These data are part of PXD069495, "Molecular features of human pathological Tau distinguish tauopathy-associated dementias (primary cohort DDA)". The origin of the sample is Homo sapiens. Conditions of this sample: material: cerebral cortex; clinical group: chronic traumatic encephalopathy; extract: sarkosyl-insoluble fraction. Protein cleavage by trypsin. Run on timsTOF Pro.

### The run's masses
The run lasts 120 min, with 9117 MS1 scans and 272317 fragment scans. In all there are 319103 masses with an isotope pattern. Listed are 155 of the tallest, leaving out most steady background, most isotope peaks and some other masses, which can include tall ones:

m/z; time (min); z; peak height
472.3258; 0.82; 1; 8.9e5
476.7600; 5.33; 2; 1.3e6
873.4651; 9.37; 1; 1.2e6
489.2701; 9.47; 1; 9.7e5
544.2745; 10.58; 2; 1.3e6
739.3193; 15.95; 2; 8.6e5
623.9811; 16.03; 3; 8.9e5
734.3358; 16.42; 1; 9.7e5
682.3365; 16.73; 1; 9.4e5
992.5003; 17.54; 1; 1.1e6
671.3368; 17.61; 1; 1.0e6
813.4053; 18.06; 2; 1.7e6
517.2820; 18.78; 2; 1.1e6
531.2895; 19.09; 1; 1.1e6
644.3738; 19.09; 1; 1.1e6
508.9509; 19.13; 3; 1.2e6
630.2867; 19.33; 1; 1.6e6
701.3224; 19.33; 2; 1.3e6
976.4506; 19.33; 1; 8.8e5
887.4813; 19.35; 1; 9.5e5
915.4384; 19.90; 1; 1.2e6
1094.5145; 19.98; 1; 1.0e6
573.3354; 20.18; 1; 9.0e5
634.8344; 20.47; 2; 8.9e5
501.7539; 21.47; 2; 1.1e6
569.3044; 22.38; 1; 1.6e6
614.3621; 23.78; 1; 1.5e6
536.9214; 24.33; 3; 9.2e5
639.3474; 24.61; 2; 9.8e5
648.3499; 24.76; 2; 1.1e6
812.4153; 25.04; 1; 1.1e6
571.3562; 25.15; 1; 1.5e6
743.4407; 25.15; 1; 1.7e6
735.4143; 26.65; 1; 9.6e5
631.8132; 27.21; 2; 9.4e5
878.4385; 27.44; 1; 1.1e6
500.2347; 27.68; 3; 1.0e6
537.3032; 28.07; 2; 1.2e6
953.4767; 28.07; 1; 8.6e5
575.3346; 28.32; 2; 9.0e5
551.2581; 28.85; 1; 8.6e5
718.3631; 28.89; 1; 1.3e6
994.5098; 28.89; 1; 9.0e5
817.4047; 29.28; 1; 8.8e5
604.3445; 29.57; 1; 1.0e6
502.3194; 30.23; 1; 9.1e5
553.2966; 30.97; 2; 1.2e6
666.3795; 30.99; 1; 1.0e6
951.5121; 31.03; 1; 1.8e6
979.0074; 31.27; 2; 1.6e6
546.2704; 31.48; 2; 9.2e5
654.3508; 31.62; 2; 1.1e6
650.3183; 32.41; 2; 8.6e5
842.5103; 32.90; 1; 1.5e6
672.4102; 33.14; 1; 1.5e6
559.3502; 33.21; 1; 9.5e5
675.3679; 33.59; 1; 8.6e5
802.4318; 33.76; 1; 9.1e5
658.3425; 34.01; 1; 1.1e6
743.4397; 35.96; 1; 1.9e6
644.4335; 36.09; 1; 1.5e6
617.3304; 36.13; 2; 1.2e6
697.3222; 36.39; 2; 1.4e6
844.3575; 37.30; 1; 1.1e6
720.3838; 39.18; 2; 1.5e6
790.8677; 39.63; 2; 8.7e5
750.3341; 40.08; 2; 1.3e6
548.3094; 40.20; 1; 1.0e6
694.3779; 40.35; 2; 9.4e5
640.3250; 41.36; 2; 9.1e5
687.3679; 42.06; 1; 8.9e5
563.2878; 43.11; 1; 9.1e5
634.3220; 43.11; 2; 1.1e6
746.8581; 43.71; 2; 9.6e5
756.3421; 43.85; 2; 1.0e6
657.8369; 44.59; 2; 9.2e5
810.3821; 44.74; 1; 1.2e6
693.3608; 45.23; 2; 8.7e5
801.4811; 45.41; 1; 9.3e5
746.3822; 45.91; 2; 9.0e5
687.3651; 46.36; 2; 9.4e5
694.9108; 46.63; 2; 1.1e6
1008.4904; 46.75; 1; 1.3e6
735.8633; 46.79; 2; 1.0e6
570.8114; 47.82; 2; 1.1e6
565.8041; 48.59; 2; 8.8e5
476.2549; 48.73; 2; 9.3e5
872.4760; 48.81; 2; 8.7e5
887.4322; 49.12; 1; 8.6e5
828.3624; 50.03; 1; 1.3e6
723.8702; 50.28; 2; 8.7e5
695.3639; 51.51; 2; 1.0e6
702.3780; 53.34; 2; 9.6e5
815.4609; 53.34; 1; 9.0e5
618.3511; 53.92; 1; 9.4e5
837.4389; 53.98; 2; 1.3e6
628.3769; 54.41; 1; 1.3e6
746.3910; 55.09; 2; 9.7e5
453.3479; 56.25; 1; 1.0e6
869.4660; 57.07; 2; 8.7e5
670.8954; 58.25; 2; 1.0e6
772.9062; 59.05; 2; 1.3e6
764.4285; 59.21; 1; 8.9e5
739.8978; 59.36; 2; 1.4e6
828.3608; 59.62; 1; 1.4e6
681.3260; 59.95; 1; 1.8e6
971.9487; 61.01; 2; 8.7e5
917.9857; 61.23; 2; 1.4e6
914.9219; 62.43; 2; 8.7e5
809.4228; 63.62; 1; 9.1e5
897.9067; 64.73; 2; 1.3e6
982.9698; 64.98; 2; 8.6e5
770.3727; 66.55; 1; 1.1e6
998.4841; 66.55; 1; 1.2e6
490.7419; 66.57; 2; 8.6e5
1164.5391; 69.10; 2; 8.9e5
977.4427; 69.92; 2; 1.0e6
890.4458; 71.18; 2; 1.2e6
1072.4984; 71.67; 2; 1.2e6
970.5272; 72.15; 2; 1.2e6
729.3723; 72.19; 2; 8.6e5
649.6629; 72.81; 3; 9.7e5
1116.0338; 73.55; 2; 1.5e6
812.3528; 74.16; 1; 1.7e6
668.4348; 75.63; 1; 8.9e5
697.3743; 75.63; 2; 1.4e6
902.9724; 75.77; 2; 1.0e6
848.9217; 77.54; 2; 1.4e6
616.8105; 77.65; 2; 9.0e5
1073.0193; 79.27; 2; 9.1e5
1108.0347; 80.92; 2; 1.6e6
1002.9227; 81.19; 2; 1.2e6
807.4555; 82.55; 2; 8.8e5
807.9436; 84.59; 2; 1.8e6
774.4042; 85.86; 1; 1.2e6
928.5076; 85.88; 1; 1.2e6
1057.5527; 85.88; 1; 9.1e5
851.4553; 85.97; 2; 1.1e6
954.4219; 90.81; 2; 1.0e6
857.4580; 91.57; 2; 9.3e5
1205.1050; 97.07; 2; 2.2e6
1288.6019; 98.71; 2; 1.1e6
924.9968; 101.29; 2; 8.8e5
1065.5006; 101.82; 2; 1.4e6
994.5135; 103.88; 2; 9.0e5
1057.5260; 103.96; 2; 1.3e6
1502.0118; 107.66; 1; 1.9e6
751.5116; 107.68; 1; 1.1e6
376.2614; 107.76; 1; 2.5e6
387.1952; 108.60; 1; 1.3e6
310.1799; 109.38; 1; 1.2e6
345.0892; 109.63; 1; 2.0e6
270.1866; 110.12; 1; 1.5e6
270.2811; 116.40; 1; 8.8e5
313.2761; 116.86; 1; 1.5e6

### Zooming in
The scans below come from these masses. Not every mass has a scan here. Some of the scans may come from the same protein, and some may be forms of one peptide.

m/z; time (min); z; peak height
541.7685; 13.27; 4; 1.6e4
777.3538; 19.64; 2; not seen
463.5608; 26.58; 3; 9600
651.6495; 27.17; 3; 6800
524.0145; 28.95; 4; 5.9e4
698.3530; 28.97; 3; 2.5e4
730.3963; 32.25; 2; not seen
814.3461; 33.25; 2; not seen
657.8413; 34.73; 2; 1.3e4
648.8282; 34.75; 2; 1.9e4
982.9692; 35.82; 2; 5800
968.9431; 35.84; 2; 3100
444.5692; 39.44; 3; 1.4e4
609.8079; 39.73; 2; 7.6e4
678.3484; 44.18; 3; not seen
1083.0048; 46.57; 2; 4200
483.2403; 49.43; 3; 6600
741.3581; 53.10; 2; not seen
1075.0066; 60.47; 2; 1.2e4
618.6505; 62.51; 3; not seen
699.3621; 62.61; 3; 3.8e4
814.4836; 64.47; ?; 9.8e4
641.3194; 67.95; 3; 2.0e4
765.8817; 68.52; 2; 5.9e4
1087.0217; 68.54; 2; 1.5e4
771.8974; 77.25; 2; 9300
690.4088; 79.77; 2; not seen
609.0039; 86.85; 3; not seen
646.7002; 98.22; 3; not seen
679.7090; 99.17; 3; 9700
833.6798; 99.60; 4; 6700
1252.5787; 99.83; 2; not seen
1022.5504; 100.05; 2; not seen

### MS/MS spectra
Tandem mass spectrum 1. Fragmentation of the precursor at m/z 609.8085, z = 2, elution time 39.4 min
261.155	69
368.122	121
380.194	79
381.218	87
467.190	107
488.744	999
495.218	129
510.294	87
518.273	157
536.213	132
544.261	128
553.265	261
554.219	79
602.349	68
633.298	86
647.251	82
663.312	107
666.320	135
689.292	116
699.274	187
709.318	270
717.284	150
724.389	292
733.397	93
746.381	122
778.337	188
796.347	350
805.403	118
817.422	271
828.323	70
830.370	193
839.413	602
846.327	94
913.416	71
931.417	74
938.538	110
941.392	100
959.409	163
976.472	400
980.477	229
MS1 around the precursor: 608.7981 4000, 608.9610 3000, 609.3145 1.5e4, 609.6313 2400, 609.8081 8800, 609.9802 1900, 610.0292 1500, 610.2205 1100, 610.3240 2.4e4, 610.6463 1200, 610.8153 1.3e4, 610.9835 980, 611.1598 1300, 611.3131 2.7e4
Peak labels: int HDD = 368.122; b3 = 380.194; int HDDV = 467.190; y8²⁺ = 488.744; b4 = 495.218; y4 = 510.294; y9-H2O²⁺ = 544.261; y9²⁺ = 553.265; b6 = 709.318; y6 = 724.389; b7-H2O = 778.337; b7 = 796.347; y7 = 839.413; a8 = 931.417; b8-H2O = 941.392; b8 = 959.409; y8 = 976.472
Peptide: LEHDDVSYLK
Confidence: 0.99
Alternative assignments: n/a
Protein: Ganglioside-induced differentiation-associated protein 1-like 1 (GDAP1L1, Q96MZ0)

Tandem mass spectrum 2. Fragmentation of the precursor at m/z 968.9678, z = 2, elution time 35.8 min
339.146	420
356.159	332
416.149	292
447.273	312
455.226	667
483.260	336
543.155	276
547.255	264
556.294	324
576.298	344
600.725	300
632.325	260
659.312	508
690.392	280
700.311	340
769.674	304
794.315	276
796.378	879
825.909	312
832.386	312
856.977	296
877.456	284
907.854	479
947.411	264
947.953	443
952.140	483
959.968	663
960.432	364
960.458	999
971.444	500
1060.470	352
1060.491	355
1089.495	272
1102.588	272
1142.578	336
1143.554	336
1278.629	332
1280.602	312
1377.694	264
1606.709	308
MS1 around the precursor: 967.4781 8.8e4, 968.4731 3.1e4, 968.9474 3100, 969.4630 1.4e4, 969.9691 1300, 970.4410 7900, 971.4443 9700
Peak labels: y5 = 576.298; b6 = 659.312; b7 = 796.378; y14²⁺ = 825.909; y8 = 877.456; parent-H2O²⁺ = 959.968; parent-NH3²⁺ = 960.458; b9 = 1060.491; y11 = 1278.629; y12 = 1377.694
Peptide: GQTC[Propionamide]VVHYTGMLEDGKK
Confidence: 0.90
Alternative assignments: n/a
Protein: Peptidyl-prolyl cis-trans isomerase FKBP1A (FKBP1A, P62942)

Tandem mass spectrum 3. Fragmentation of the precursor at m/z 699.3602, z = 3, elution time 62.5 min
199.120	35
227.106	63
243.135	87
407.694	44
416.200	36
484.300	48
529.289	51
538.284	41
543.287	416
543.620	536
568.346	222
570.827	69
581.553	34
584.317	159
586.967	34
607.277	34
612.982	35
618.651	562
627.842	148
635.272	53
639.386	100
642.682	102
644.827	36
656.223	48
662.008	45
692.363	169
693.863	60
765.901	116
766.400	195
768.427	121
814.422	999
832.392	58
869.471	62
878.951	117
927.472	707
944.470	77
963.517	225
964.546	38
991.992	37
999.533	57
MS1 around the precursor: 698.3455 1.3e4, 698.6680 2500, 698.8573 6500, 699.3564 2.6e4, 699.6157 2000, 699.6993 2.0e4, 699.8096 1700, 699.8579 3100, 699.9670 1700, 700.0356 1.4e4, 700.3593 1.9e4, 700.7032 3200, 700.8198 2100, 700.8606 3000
Peak labels: b2 = 243.135; y10²⁺ = 570.827; y6 = 584.317; y16³⁺ = 618.651; y11²⁺ = 627.842; y12²⁺ = 692.363; y13²⁺ = 765.901; y13²⁺ M+1 = 766.400; y14²⁺ = 814.422; y15²⁺ = 878.951; y16²⁺ = 927.472; y17²⁺ = 991.992
Peptide: IEPEPFENC[Propionamide]LLRPGSPAR
Confidence: 0.99
Alternative assignments: n/a
Protein: Glutathione synthetase (GSS, P48637)

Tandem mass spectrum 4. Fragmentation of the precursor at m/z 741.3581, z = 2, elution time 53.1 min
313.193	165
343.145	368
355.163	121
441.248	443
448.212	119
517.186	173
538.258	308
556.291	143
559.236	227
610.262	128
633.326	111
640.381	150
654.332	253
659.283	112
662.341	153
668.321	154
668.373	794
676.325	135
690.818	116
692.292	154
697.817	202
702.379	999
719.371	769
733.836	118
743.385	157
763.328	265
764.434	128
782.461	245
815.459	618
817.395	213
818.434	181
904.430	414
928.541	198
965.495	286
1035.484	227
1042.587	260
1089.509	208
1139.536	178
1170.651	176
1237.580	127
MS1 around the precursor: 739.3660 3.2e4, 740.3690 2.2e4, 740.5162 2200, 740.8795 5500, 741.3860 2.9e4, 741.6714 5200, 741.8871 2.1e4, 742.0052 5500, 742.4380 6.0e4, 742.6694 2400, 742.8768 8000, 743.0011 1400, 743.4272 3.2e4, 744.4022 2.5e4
Peak labels: b3 = 343.145; y4 = 448.212; b4 = 517.186; y12²⁺ = 654.332; y6 = 662.341; y7 = 719.371; b6 = 763.328; y8 = 818.434; y9 = 965.495; y10 = 1139.536
Peptide: C[Propionamide]PAC[Propionamide]FVGTITGDR
Confidence: 0.90
Alternative assignments: n/a
Protein: Phosphoribosylformylglycinamidine synthase (PFAS, O15067)

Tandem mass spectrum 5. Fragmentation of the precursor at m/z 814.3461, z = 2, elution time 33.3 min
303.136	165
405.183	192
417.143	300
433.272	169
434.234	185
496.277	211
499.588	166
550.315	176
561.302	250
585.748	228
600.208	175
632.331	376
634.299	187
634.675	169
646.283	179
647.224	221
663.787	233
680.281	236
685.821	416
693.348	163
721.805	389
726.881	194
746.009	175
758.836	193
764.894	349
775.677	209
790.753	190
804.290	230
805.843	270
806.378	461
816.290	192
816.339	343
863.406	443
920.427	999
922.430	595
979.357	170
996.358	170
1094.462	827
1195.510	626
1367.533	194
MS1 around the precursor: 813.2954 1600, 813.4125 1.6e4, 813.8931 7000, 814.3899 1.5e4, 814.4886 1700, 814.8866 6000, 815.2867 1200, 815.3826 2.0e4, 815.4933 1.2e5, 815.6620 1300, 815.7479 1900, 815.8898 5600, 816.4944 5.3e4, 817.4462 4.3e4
Peak labels: y5 = 561.302; y6 = 632.331; y12²⁺ = 663.787; b8-H2O = 804.290; parent-NH3²⁺ = 805.843; y7 = 806.378; y8 = 863.406; y9 = 920.427; b9 = 996.358; y10 = 1094.462; y11 = 1195.510
Peptide: SVDMTC[Propionamide]GGC[Propionamide]AEAVSR
Confidence: 0.99
Alternative assignments: n/a
Protein: Copper transport protein ATOX1 (ATOX1, O00244)

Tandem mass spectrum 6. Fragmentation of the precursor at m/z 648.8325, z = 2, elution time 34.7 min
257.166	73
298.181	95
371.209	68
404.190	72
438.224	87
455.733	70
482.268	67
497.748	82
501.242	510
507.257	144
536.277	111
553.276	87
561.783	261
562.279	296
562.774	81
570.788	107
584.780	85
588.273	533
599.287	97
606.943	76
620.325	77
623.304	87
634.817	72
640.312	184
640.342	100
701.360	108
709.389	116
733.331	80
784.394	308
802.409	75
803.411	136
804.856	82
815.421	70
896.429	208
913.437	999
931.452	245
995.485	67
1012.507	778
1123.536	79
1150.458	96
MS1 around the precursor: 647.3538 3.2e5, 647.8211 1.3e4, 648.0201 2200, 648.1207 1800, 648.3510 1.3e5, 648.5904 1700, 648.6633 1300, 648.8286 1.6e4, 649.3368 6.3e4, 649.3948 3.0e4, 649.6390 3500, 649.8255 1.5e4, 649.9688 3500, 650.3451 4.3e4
Peak labels: no ion series assigned
Peptide: no peptide assigned

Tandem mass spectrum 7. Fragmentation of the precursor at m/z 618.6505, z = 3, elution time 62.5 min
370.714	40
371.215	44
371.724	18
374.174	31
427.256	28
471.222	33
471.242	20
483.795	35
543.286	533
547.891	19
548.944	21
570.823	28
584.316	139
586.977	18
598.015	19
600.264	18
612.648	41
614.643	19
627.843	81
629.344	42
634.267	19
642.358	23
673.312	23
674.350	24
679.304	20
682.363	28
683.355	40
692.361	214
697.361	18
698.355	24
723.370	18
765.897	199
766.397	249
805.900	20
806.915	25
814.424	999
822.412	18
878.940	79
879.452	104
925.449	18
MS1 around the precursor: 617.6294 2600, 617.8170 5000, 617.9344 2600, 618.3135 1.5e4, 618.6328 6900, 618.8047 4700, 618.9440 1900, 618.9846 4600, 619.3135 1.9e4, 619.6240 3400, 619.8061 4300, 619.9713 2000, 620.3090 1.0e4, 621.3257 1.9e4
Against scan 3, the neutral mass is about 242.13 Da lighter. Shared peaks include that scan's y6, y10²⁺, y11²⁺, y12²⁺, y13²⁺, y14²⁺ and y15²⁺.
Peak labels: y7²⁺ = 370.714; int EPF = 374.174; y8²⁺ = 427.256; b4 = 471.222; y9²⁺ = 483.795; y14³⁺ = 543.286; y10²⁺ = 570.823; y6 = 584.316; b5 = 600.264; parent-H2O³⁺ = 612.648; y11²⁺ = 627.843; y12-H2O²⁺ = 683.355; y12²⁺ = 692.361; y13²⁺ = 765.897; y13²⁺ M+1 = 766.397; y14-NH3²⁺ = 805.900; y14²⁺ = 814.424; y15²⁺ = 878.940
Peptide: PEPFENC[Propionamide]LLRPGSPAR
Confidence: 0.99
Alternative assignments: n/a
Protein: Glutathione synthetase (GSS, P48637)

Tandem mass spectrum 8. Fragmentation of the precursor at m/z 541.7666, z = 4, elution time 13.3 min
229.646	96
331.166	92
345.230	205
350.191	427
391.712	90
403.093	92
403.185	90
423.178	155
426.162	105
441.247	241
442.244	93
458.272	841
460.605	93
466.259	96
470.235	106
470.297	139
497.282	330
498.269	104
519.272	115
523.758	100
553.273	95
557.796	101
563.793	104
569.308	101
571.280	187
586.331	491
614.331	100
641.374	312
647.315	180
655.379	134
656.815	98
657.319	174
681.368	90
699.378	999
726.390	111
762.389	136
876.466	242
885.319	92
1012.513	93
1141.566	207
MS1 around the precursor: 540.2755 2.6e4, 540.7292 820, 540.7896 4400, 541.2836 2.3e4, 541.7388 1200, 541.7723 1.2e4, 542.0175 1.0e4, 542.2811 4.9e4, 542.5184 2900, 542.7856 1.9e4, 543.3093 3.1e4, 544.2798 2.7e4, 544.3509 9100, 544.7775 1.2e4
Peak labels: no ion series assigned
Peptide: none found

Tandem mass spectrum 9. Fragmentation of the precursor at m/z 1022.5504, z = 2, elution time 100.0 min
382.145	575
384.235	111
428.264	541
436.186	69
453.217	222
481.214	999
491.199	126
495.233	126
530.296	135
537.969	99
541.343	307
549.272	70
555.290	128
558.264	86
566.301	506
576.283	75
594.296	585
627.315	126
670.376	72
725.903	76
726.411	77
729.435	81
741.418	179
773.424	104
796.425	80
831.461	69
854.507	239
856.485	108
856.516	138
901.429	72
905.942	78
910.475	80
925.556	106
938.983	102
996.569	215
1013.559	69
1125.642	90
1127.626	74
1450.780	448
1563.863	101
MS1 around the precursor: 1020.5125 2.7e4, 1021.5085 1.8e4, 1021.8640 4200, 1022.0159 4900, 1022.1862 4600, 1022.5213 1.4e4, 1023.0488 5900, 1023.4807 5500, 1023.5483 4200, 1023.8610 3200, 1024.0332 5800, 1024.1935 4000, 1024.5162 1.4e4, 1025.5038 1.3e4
Peak labels: b3 = 382.145; y4 = 428.264; a4 = 453.217; b4 = 481.214; b5-CH4SO = 530.296; y5 = 541.343; a5 = 566.301; b5-H2O = 576.283; b5 = 594.296; y6 = 670.376; y14²⁺ = 725.903; y14²⁺ M+1 = 726.411; y7 = 741.418; y15-H2O²⁺ = 773.424; y8 = 854.507; y9 = 925.556; y10 = 996.569; y11 = 1125.642; y14 = 1450.780; y15 = 1563.863
Peptide: FSM[Oxidation]VLPEVEAALAEIPGVR
Confidence: 0.99
Alternative assignments: n/a
Protein: Isochorismatase domain-containing protein 1 (ISOC1, Q96CN7)

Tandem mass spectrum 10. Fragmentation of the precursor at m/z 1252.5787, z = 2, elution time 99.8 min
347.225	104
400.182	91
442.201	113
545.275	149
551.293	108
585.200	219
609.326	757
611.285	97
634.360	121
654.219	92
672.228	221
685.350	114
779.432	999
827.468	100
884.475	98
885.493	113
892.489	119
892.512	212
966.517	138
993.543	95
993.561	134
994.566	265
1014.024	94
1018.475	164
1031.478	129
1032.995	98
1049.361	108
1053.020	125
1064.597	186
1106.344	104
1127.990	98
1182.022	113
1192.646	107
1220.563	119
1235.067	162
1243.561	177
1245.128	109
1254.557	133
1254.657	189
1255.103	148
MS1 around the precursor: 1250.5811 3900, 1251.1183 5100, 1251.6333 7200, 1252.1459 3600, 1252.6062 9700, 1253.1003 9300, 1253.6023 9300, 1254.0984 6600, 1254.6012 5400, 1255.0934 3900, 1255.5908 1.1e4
Peak labels: y3 = 347.225; b4 = 585.200; y5 = 609.326; b5-H2O = 654.219; b5 = 672.228; y7 = 779.432; y8 = 892.512; y9 = 993.561; y10 = 1064.597; y11 = 1192.646; parent-H2O²⁺ = 1243.561
Peptide: [Formyl]-FMYDSFDNTYQATIGIDFLSK
Confidence: 0.35
Alternative assignments: n/a
Protein: Ras-related protein Rab-6A (RAB6A, P20340) (or a close relative), if the peptide is right

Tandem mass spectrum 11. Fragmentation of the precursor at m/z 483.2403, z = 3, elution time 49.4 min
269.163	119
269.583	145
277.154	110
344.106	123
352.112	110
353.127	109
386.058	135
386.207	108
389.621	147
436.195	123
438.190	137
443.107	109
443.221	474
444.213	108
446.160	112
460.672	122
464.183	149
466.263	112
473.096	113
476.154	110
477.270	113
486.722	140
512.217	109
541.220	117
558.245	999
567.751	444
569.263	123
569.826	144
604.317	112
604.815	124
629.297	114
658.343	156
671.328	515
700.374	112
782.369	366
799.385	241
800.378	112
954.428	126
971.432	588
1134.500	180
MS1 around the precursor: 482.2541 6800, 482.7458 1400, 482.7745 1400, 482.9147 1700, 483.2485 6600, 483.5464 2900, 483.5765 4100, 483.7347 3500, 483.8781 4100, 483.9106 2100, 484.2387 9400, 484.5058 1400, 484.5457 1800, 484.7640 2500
Peak labels: int LY = 277.154; y3 = 443.221; b4 = 477.270; y4-NH3 = 541.220; y4 = 558.245; y9²⁺ = 567.751; y5 = 671.328; y6-NH3 = 782.369; y6 = 799.385; y8 = 971.432; y9 = 1134.500
Peptide: LSLYGDQIDMHR
Confidence: 0.99
Alternative assignments: n/a
Protein: Isochorismatase domain-containing protein 1 (ISOC1, Q96CN7)

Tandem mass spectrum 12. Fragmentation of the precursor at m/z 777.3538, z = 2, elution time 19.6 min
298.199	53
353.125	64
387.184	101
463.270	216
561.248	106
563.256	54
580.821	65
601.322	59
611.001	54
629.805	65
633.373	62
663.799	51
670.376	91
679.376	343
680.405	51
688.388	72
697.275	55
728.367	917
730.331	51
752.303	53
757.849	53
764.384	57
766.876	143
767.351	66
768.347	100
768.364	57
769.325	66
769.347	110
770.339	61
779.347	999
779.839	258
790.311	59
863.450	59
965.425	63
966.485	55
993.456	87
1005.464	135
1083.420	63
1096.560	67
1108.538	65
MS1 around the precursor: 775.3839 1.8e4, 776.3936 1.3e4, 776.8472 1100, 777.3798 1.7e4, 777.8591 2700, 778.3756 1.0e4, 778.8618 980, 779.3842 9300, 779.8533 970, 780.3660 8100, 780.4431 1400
Peak labels: y8 = 764.384; parent-H2O²⁺ = 768.347; b9 = 790.311; y9 = 863.450; y12 = 1108.538
Peptide: DGN[Deamidated]GTTSGVGTGSSVEK
Confidence: 0.55
Alternative assignments: n/a
Protein: Sodium channel protein type 3 subunit alpha (SCN3A, Q9NY46), if the peptide is right

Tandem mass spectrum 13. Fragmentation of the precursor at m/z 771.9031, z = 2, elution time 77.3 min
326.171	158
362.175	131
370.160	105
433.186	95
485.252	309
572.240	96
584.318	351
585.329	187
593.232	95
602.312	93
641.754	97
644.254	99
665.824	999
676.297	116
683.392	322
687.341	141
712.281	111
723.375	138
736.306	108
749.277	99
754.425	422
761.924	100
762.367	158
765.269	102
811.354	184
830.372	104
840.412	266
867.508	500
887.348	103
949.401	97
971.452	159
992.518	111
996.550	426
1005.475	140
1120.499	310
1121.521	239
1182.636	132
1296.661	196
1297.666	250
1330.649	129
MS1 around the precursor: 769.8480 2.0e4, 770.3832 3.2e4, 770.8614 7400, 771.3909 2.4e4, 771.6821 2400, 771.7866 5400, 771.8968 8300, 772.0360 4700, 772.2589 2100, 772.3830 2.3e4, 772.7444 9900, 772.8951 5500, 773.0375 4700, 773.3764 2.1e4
Peak labels: b3 = 362.175; y3 = 485.252; y4 = 584.318; b6 = 676.297; y5 = 683.392; y6 = 754.425; y7 = 867.508; y8 = 996.550; y11 = 1296.661; y11 M+1 = 1297.666
Peptide: FVDGQEIAVVYFR
Confidence: 0.99
Alternative assignments: n/a
Protein: Glutathione synthetase (GSS, P48637)

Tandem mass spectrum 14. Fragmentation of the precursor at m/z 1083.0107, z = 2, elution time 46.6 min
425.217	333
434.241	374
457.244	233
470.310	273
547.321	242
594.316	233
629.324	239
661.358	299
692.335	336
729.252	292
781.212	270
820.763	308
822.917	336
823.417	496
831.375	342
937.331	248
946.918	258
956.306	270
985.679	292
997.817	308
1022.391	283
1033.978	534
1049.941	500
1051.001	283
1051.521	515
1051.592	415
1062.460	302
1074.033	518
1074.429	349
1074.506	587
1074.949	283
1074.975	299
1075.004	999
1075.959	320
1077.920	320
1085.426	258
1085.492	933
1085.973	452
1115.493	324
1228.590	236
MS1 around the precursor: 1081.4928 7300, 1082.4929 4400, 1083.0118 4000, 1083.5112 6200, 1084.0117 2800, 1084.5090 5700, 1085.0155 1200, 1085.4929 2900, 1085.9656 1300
Peak labels: b4 = 425.217; y4 = 434.241; y5 = 547.321; y6 = 661.358; parent-CH4SO²⁺ = 1051.001; parent-NH3²⁺ = 1074.506; parent-NH3²⁺ M+1 = 1075.004
Peptide: VPNNC[Propionamide]VSSIENM[Oxidation]ENISTAR
Confidence: 0.60
Alternative assignments: n/a
Protein: RUN domain-containing protein 3A (RUNDC3A, Q59EK9), if the peptide is right

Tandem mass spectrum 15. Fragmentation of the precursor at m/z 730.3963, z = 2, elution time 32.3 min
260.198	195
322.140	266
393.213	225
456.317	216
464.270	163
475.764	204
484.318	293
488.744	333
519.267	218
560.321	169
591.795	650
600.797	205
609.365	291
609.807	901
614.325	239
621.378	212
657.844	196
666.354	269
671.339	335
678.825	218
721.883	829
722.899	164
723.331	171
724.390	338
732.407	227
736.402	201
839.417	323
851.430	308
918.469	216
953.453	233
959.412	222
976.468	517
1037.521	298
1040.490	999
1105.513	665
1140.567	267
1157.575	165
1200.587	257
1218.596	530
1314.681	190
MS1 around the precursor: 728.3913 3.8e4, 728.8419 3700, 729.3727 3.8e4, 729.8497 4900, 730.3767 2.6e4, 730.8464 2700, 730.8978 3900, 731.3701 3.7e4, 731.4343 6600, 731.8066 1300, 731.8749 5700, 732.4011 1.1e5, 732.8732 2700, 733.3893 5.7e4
Relative to scan 1, the neutral mass is about 241.18 Da heavier. Shared peaks include that scan's y6, y7, y8 and y8²⁺. Shifted by that mass: that scan's b3 to 621.378 (b5 here), b4 to 736.402 (b6 here), b7 to 1037.521 (b9 here), b8 to 1200.587 (b10 here).
Peak labels: y2 = 260.198; a4 = 456.317; b4 = 484.318; y8²⁺ = 488.744; b9²⁺ = 519.267; b10-H2O²⁺ = 591.795; b10²⁺ = 600.797; y5 = 609.365; y10²⁺ = 609.807; b5 = 621.378; y11-NH3²⁺ = 657.844; y11²⁺ = 666.354; parent-NH3²⁺ = 721.883; y6 = 724.390; b6 = 736.402; y7 = 839.417; b7 = 851.430; y8 = 976.468; b9 = 1037.521; y9 = 1105.513; b10 = 1200.587; y10 = 1218.596; y11-NH3 = 1314.681
Peptide: KILEHDDVSYLK
Confidence: 0.99
Alternative assignments: n/a
Protein: Ganglioside-induced differentiation-associated protein 1-like 1 (GDAP1L1, Q96MZ0)

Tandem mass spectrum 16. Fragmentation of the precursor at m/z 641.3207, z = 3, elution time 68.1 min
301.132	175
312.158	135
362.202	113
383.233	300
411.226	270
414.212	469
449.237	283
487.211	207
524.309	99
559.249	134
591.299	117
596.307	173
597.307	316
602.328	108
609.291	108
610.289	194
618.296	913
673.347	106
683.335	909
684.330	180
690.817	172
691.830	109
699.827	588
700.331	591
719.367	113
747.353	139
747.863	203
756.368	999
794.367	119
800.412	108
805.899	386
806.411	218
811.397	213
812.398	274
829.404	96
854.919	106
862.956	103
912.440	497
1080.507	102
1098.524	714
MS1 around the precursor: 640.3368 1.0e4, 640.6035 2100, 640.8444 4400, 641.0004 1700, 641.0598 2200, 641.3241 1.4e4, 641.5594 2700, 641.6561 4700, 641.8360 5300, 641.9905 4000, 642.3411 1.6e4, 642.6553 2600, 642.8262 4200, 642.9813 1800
Peak labels: int YH = 301.132; b3 = 312.158; y3 = 362.202; a4 = 383.233; b4 = 411.226; int LYH = 414.212; y4 = 449.237; int YHW = 487.211; b5 = 524.309; y5 = 596.307; y10-H2O²⁺ = 609.291; y10²⁺ = 618.296; y6 = 683.335; y11-H2O²⁺ = 690.817; y11²⁺ = 699.827; y11²⁺ M+1 = 700.331; y12-H2O²⁺ = 747.353; y12-NH3²⁺ = 747.863; y12²⁺ = 756.368; y7-NH3 = 794.367; y13²⁺ = 805.899; b7-H2O = 806.411; y7 = 811.397; y8 = 912.440; y9-H2O = 1080.507; y9 = 1098.524
Peptide: [Glu->pyro-Glu]-ESLVLYHWTQSFSSQK
Confidence: 0.65
Alternative assignments: n/a
Protein: Ganglioside-induced differentiation-associated protein 1-like 1 (GDAP1L1, Q96MZ0), if the peptide is right

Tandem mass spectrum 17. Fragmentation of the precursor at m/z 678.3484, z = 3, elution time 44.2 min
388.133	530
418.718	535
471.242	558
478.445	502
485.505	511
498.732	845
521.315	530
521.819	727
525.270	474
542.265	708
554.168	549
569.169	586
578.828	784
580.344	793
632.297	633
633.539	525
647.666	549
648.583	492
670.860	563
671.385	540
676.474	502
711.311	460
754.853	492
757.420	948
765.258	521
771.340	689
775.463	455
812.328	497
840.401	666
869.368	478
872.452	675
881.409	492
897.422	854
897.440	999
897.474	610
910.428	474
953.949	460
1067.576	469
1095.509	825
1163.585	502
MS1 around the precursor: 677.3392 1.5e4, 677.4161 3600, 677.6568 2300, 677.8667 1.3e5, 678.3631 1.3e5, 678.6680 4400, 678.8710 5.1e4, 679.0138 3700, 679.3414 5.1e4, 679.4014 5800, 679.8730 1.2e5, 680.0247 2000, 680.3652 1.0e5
Peak labels: no ion series assigned
Peptide: unassigned

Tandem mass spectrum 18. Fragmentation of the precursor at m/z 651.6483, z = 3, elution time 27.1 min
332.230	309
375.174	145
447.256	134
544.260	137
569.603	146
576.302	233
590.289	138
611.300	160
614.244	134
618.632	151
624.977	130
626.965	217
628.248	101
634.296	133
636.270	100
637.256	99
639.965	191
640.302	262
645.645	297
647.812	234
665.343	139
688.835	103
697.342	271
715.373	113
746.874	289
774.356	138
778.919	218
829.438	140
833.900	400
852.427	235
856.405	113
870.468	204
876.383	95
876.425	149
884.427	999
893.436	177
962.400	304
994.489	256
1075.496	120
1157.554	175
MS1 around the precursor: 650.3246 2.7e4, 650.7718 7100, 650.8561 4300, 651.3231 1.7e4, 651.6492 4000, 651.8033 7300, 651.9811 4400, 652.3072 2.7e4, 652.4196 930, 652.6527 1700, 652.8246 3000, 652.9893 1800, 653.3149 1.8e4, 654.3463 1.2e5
Peak labels: y3 = 332.230; y4 = 447.256; y5 = 576.302; parent-H2O³⁺ = 645.645; y11²⁺ = 647.812; y12-CH4SO²⁺ = 665.343; y12-NH3²⁺ = 688.835; y12²⁺ = 697.342; y13²⁺ = 746.874; y8-CH4SO = 829.438; y14²⁺ = 833.900; y15-CH4SO²⁺ = 852.427; y8-NH3 = 876.425; y15²⁺ = 884.427; y8 = 893.436; y9 = 994.489; y10 = 1157.554
Peptide: GQTC[Propionamide]VVHYTGM[Oxidation]LEDGKK
Confidence: 0.99
Alternative assignments: n/a
Protein: Peptidyl-prolyl cis-trans isomerase FKBP1A (FKBP1A, P62942)

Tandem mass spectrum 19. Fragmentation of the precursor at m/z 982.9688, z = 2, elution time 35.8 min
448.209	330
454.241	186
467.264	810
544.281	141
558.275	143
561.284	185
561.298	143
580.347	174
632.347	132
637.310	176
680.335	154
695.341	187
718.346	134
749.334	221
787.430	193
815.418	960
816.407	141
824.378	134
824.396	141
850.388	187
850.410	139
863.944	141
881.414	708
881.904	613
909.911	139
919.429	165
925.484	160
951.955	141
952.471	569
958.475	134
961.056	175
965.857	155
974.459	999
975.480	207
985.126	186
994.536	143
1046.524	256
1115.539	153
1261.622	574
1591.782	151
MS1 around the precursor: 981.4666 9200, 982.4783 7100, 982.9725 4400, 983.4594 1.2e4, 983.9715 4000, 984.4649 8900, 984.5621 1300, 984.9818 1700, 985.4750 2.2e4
Peak labels: y4 = 448.209; b9²⁺ = 558.275; y5 = 561.284; b11²⁺ = 637.310; b7 = 815.418; y8 = 850.388; b15²⁺ = 881.414; b16²⁺ = 909.911; b8 = 952.471; parent-NH3²⁺ = 974.459; b9 = 1115.539
Peptide: RGQTC[Propionamide]VVHYTGMLEDGK
Confidence: 0.99
Alternative assignments: n/a
Protein: Peptidyl-prolyl cis-trans isomerase FKBP1A (FKBP1A, P62942)

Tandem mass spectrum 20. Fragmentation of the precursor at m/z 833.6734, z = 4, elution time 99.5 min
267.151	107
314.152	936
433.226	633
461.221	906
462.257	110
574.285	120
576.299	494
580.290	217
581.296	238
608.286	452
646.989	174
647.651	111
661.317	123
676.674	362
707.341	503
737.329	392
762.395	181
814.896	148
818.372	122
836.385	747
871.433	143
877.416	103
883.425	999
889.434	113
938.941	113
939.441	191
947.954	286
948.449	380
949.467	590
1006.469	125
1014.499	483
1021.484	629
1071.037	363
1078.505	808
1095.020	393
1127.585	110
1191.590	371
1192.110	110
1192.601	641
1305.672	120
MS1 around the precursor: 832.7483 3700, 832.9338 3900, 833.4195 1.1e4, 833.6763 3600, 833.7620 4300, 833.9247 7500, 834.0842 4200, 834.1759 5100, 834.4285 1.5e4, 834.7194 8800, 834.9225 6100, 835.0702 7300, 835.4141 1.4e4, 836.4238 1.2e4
Peak labels: y12²⁺ = 661.317; b8 = 707.341; y18-H2O²⁺ = 939.441; y18²⁺ = 948.449; y22²⁺ = 1192.601; b13-H2O = 1305.672
Peptide: GIFTGSSGLQIVYLSGTESLNEPVPGYSFSPK
Confidence: 0.50
Alternative assignments: IVKPNGEKPDEFESGISQALLELEMNSDLK isolated at M+1 (0.20)
Protein: CWF19-like protein 1 (CWF19L1, Q69YN2), if the peptide is right

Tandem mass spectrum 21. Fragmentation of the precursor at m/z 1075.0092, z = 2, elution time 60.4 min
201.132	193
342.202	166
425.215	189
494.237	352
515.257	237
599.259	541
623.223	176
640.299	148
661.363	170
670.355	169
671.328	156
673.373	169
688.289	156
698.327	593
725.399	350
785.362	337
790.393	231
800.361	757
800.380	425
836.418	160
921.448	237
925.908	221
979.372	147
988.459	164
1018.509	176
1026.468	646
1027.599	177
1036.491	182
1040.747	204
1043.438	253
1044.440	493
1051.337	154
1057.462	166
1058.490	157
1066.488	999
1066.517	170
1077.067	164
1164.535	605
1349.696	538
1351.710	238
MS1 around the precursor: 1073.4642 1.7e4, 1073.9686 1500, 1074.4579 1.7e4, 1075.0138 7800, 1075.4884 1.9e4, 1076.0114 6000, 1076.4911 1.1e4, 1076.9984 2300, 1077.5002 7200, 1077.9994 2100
Peak labels: b4 = 425.215; b5 = 599.259; y6 = 661.363; b6 = 698.327; b7 = 785.362; y8 = 921.448; parent-NH3²⁺ = 1066.488; y10 = 1164.535
Peptide: VPNNC[Propionamide]VSSIENMENISTAR
Confidence: 0.90
Alternative assignments: n/a
Protein: RUN domain-containing protein 3A (RUNDC3A, Q59EK9)
Another precursor seems to contribute: EVIAEEEPPTVTEPLPENR (2+), giving b3 = 342.202; y4 = 515.257; b6 = 671.328; y6 = 725.399

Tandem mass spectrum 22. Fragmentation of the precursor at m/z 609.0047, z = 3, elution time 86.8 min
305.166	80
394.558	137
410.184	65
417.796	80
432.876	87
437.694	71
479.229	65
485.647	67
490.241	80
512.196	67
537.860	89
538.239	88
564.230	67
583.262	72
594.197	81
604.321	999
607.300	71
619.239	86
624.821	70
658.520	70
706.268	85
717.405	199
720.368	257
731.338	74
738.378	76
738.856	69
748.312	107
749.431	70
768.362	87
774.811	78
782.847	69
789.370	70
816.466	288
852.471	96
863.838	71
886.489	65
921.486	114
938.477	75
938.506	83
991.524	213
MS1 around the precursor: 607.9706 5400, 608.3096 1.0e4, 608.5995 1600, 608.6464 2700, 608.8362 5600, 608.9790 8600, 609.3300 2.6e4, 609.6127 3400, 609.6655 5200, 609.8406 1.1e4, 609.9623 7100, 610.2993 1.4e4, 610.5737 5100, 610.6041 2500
Peak labels: y4-NH3 = 490.241; y5 = 604.321; y6 = 717.405; b7-H2O = 720.368; b7 = 738.378; b10-H2O = 991.524
Peptide: GDIHTTLLSAVIPNAFR
Confidence: 0.90
Alternative assignments: n/a
Protein: Ganglioside-induced differentiation-associated protein 1-like 1 (GDAP1L1, Q96MZ0)

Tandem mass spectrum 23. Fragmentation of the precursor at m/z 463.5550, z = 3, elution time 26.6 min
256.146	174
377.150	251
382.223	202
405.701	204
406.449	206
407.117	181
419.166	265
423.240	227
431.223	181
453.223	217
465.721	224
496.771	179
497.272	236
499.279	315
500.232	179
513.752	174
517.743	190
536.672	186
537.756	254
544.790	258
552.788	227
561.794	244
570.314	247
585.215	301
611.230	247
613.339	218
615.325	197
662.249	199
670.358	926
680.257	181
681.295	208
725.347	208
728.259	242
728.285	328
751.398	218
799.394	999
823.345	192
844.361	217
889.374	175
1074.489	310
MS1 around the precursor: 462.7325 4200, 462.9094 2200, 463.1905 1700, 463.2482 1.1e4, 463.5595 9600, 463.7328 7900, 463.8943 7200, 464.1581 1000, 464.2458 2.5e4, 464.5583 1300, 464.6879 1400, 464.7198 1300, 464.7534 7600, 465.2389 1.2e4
Peak labels: y8²⁺ = 465.721; y9-H2O²⁺ = 500.232; y6 = 670.358; y7 = 799.394; y10 = 1074.489
Peptide: SGGIGSMEADHISK
Confidence: 0.85
Alternative assignments: n/a
Protein: Phosphoribosylformylglycinamidine synthase (PFAS, O15067)

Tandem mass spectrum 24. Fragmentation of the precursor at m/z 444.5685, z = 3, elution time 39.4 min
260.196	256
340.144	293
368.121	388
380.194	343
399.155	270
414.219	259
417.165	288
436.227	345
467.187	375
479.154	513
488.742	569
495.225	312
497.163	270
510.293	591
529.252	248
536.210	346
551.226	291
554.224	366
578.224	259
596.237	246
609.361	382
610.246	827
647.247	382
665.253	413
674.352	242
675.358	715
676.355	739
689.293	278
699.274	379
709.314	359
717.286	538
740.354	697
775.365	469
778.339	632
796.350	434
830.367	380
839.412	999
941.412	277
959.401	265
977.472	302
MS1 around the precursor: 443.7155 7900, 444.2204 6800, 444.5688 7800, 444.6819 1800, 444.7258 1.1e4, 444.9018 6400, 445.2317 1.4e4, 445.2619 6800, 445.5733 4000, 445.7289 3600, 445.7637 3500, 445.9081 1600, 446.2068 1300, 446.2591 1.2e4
Compared with scan 1, the neutral mass is about 113.08 Da heavier. Shared peaks include scan 1's y4, y7 and y8²⁺.
Peak labels: y2 = 260.196; y8²⁺ = 488.742; y4 = 510.293; y5 = 609.361; y7 = 839.412
Peptide: ILEHDDVSYLK
Confidence: 0.99
Alternative assignments: n/a
Protein: Ganglioside-induced differentiation-associated protein 1-like 1 (GDAP1L1, Q96MZ0)

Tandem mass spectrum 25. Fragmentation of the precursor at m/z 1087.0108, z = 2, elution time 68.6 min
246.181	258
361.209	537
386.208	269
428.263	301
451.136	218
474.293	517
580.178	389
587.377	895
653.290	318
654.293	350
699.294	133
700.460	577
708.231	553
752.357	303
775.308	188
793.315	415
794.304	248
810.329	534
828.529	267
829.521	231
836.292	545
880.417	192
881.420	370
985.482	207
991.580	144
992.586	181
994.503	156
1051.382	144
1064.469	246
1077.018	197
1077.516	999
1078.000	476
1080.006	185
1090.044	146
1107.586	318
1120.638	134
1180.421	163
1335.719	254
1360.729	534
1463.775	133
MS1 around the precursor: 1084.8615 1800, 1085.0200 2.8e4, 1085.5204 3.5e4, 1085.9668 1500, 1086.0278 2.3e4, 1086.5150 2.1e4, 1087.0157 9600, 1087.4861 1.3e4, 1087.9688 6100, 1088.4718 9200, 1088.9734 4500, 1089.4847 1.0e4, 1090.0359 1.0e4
Peak labels: y2 = 246.181; y3 = 361.209; b3 = 451.136; y4 = 474.293; b4 = 580.178; y5 = 587.377; y6 = 700.460; b5 = 708.231; y7 = 828.529; b6 = 836.292; y8 = 991.580; y8 M+1 = 992.586; b8 = 1051.382; y9 = 1120.638; b9 = 1180.421; y11 = 1335.719; y12 = 1463.775
Peptide: C[Propionamide]EM[Oxidation]EQQSQEYQILLDVK isolated at M+2
Confidence: 0.99
Alternative assignments: n/a
Protein: Keratin, type I cytoskeletal 16 (KRT16, P08779) (or a close relative), a common contaminant

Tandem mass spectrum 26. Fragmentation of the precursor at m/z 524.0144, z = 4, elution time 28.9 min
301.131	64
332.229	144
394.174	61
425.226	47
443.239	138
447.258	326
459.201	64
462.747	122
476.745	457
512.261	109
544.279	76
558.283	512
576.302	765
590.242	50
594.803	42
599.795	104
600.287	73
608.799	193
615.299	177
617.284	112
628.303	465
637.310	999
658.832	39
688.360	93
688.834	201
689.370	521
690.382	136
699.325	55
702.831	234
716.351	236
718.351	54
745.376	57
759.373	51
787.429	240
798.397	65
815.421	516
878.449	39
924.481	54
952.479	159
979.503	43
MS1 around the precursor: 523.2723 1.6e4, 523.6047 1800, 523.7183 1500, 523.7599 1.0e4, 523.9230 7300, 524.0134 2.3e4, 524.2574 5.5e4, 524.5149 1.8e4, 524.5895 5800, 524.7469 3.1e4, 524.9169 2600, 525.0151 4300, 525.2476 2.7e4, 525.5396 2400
Against scan 19, the neutral mass is about 128.11 Da heavier. Shared peaks include scan 19's b7, b8, b9²⁺ and b11²⁺. Moved by the same mass: scan 19's y4 to 576.302 (y5 here).
Peak labels: int HY = 301.131; y3 = 332.229; b4-H2O = 425.226; b4 = 443.239; y4 = 447.258; int HYTG = 459.201; b8²⁺ = 476.745; b9²⁺ = 558.283; y5 = 576.302; b10-H2O²⁺ = 599.795; b10-NH3²⁺ = 600.287; b10²⁺ = 608.799; b5 = 617.284; b11-H2O²⁺ = 628.303; b11²⁺ = 637.310; a6 = 688.360; b6-NH3 = 699.325; b12²⁺ = 702.831; b6 = 716.351; b13²⁺ = 759.373; a7 = 787.429; b7-NH3 = 798.397; b7 = 815.421; a8 = 924.481; b8 = 952.479
Peptide: RGQTC[Propionamide]VVHYTGMLEDGKK
Confidence: 0.99
Alternative assignments: n/a
Protein: Peptidyl-prolyl cis-trans isomerase FKBP1A (FKBP1A, P62942)

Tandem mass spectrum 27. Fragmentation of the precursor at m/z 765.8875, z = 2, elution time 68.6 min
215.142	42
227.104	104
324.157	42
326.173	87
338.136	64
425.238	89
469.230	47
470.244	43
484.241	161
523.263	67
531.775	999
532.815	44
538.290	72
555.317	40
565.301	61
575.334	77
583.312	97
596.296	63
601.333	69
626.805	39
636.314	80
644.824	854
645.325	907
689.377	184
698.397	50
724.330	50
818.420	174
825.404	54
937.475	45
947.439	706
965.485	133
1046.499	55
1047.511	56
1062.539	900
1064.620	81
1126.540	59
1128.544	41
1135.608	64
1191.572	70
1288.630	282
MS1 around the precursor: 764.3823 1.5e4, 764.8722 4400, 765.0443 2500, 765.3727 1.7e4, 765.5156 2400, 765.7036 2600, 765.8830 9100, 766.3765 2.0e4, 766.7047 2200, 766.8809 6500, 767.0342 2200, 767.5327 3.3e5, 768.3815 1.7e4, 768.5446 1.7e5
Against scan 3, this peptide measures about 565.30 Da lighter. Shifted by that mass, divided by the ion's charge: that scan's y14²⁺ to 531.775 (y8²⁺ here), y15²⁺ to 596.296 (y9²⁺ here), y16²⁺ to 644.824 (y10²⁺ here).
Peak labels: a2 = 215.142; int EP = 227.104; int PEP = 324.157; b4 = 469.230; y8-NH3²⁺ = 523.263; y8²⁺ = 531.775; y4 = 575.334; y9²⁺ = 596.296; y10-NH3²⁺ = 636.314; y10²⁺ = 644.824; y10²⁺ M+1 = 645.325; y5 = 689.377; y6 = 818.420; y7 = 965.485; y8 = 1062.539; y10 = 1288.630
Peptide: IEPEPFENC[Propionamide]LLR
Confidence: 0.99
Alternative assignments: n/a
Protein: Glutathione synthetase (GSS, P48637)

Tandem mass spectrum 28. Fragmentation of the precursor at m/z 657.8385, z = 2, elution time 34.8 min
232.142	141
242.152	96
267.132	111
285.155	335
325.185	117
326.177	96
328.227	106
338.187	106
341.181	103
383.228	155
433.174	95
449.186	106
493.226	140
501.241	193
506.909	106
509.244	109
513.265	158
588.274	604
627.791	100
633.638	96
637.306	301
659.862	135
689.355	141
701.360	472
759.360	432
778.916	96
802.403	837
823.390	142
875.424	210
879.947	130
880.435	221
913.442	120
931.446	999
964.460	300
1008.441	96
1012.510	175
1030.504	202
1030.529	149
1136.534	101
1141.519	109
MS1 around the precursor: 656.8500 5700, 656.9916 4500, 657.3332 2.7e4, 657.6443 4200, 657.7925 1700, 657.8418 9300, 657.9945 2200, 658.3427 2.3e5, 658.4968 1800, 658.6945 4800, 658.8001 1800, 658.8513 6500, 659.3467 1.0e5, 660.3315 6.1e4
Peak labels: y2 = 232.142; b3 = 285.155; y5 = 501.241; b5 = 513.265; y6 = 588.274; y7 = 701.360; y8 = 802.403; y9-H2O = 913.442; y9 = 931.446; y10-H2O = 1012.510; y10 = 1030.504
Peptide: GVQVETISPGDGR
Confidence: 0.99
Alternative assignments: n/a
Protein: Peptidyl-prolyl cis-trans isomerase FKBP1A (FKBP1A, P62942)

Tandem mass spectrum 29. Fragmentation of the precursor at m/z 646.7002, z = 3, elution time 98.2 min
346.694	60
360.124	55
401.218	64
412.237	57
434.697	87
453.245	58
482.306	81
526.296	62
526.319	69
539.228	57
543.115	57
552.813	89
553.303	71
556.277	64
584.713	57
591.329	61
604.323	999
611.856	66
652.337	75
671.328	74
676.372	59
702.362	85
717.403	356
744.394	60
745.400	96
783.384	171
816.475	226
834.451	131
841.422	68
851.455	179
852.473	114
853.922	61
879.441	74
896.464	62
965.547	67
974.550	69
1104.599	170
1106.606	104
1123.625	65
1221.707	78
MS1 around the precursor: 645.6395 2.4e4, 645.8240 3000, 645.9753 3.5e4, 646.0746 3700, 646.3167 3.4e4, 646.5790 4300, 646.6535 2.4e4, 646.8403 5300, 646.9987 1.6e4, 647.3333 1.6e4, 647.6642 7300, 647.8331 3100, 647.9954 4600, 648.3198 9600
Compared with scan 22, the neutral mass is about 113.09 Da heavier. Recurring here: scan 22's y5 and y6. Shifted by that mass: that scan's b7 to 851.455 (b8 here).
Peak labels: int IHTT = 453.245; b10²⁺ = 526.296; b11-H2O²⁺ = 552.813; y5 = 604.323; y6 = 717.403; y7 = 816.475; b8 = 851.455; y9 = 974.550; b11-H2O = 1104.599; b12 = 1221.707
Peptide: LGDIHTTLLSAVIPNAFR
Confidence: 0.90
Alternative assignments: n/a
Protein: Ganglioside-induced differentiation-associated protein 1-like 1 (GDAP1L1, Q96MZ0)

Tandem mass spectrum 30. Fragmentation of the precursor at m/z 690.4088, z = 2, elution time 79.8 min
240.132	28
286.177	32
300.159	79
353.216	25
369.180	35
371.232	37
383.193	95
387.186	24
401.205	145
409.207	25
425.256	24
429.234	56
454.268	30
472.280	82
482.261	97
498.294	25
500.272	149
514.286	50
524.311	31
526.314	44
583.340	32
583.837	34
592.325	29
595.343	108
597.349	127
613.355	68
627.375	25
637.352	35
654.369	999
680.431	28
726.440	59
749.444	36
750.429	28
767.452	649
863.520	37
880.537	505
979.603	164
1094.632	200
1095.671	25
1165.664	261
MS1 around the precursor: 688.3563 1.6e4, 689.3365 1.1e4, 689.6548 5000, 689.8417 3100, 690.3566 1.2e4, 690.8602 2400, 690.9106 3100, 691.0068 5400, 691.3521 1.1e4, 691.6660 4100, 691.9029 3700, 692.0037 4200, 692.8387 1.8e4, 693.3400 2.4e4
Peak labels: b3 = 286.177; b4-H2O = 383.193; b4 = 401.205; a5 = 472.280; b5-H2O = 482.261; b5 = 500.272; y4 = 526.314; y11²⁺ = 583.340; y11²⁺ M+1 = 583.837; b6-H2O = 595.343; y5 = 597.349; b6 = 613.355; y6 = 654.369; b7 = 726.440; y7-H2O = 749.444; y7-NH3 = 750.429; y7 = 767.452; y8-NH3 = 863.520; y8 = 880.537; y9 = 979.603; y10 = 1094.632; y11 = 1165.664
Peptide: TLADVLLGATLHR
Confidence: 0.99
Alternative assignments: n/a
Protein: Ganglioside-induced differentiation-associated protein 1-like 1 (GDAP1L1, Q96MZ0)

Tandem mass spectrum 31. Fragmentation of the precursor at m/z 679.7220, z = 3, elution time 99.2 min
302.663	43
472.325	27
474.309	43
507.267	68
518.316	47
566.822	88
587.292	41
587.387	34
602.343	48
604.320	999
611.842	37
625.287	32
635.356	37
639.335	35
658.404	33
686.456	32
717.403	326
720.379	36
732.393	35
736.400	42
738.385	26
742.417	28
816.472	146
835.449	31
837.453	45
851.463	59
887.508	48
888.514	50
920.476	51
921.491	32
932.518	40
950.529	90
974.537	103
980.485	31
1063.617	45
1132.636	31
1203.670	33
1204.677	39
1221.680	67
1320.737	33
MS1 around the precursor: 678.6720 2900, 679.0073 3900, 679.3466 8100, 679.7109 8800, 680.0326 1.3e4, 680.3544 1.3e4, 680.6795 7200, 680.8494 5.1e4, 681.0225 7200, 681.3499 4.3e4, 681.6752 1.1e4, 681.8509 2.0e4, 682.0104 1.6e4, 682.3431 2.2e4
Against scan 29, this peptide measures about 99.07 Da heavier. Shared peaks include scan 29's y5, y6, y7 and y9. Moved by the same mass: scan 29's b8 to 950.529 (b9 here).
Peak labels: y5²⁺ = 302.663; y4 = 507.267; b11-H2O²⁺ = 566.822; y5-NH3 = 587.292; b12-H2O²⁺ = 602.343; y5 = 604.320; b6 = 635.356; y6 = 717.403; b7 = 736.400; y7 = 816.472; b8 = 837.453; y8 = 887.508; y8 M+1 = 888.514; b9-H2O = 932.518; b9 = 950.529; y9 = 974.537; b10 = 1063.617; b11-H2O = 1132.636; b12-H2O = 1203.670; b12-H2O M+1 = 1204.677; b12 = 1221.680; b13 = 1320.737
Peptide: VLGDIHTTLLSAVIPNAFR
Confidence: 0.99
Alternative assignments: n/a
Protein: Ganglioside-induced differentiation-associated protein 1-like 1 (GDAP1L1, Q96MZ0)

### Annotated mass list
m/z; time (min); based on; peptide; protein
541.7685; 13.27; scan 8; unlabelled; -
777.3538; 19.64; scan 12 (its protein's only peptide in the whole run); DGN[Deamidated]GTTSGVGTGSSVEK (uncertain); SCN3A, if the peptide is right (rests on one peptide)
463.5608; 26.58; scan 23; SGGIGSMEADHISK; PFAS
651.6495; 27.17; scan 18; GQTC[Propionamide]VVHYTGM[Oxidation]LEDGKK; FKBP1A
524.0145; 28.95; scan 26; RGQTC[Propionamide]VVHYTGMLEDGKK; FKBP1A
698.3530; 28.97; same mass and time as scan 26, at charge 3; RGQTC[Propionamide]VVHYTGMLEDGKK; FKBP1A
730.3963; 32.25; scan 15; KILEHDDVSYLK; GDAP1L1
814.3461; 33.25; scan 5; SVDMTC[Propionamide]GGC[Propionamide]AEAVSR; ATOX1
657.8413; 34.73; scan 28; GVQVETISPGDGR; FKBP1A
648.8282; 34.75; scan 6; unlabelled; -
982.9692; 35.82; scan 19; RGQTC[Propionamide]VVHYTGMLEDGK; FKBP1A
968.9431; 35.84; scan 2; GQTC[Propionamide]VVHYTGMLEDGKK; FKBP1A
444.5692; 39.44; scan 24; ILEHDDVSYLK; GDAP1L1
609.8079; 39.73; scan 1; LEHDDVSYLK; GDAP1L1
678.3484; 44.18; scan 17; unlabelled; -
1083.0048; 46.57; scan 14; VPNNC[Propionamide]VSSIENM[Oxidation]ENISTAR (uncertain); RUNDC3A, if the peptide is right
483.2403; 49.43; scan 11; LSLYGDQIDMHR; ISOC1
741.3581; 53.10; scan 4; C[Propionamide]PAC[Propionamide]FVGTITGDR; PFAS
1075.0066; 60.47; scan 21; VPNNC[Propionamide]VSSIENMENISTAR; RUNDC3A
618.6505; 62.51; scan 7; PEPFENC[Propionamide]LLRPGSPAR; GSS
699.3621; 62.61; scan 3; IEPEPFENC[Propionamide]LLRPGSPAR; GSS
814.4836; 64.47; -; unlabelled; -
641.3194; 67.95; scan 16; [Glu->pyro-Glu]-ESLVLYHWTQSFSSQK (uncertain); GDAP1L1, if the peptide is right
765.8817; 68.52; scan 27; IEPEPFENC[Propionamide]LLR; GSS
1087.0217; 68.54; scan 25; C[Propionamide]EM[Oxidation]EQQSQEYQILLDVK isolated at M+2; KRT16 (or a close relative), a contaminant
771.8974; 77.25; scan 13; FVDGQEIAVVYFR; GSS
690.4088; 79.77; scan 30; TLADVLLGATLHR; GDAP1L1
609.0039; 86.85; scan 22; GDIHTTLLSAVIPNAFR; GDAP1L1
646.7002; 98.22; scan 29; LGDIHTTLLSAVIPNAFR; GDAP1L1
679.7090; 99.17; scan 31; VLGDIHTTLLSAVIPNAFR; GDAP1L1
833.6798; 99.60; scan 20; GIFTGSSGLQIVYLSGTESLNEPVPGYSFSPK (only a guess); CWF19L1, if the peptide is right
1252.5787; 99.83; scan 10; [Formyl]-FMYDSFDNTYQATIGIDFLSK (only a guess); RAB6A (or a close relative), if the peptide is right
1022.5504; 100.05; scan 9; FSM[Oxidation]VLPEVEAALAEIPGVR; ISOC1

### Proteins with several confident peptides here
- Scans 1, 15, 22, 24, 29, 30 and 31: 7 peptides of Ganglioside-induced differentiation-associated protein 1-like 1 (GDAP1L1, Q96MZ0). These scans cover residues 217-228, 267-279 and 314-332 of its 367 residues. Scan 16 may belong here too.
- Scans 2, 18, 19, 26 and 28: 4 peptides of Peptidyl-prolyl cis-trans isomerase FKBP1A (FKBP1A, P62942). These scans cover residues 2-14 and 19-36 of its 108 residues.
- Scans 3, 7, 13 and 27: 4 peptides of Glutathione synthetase (GSS, P48637). These scans cover residues 255-267 and 401-418 of its 474 residues.
- Scans 4 and 23: 2 peptides of Phosphoribosylformylglycinamidine synthase (PFAS, O15067). These scans cover residues 427-440 and 584-596 of its 1338 residues.
- Scans 9 and 11: 2 peptides of Isochorismatase domain-containing protein 1 (ISOC1, Q96CN7). These scans cover residues 55-66 and 185-203 of its 298 residues.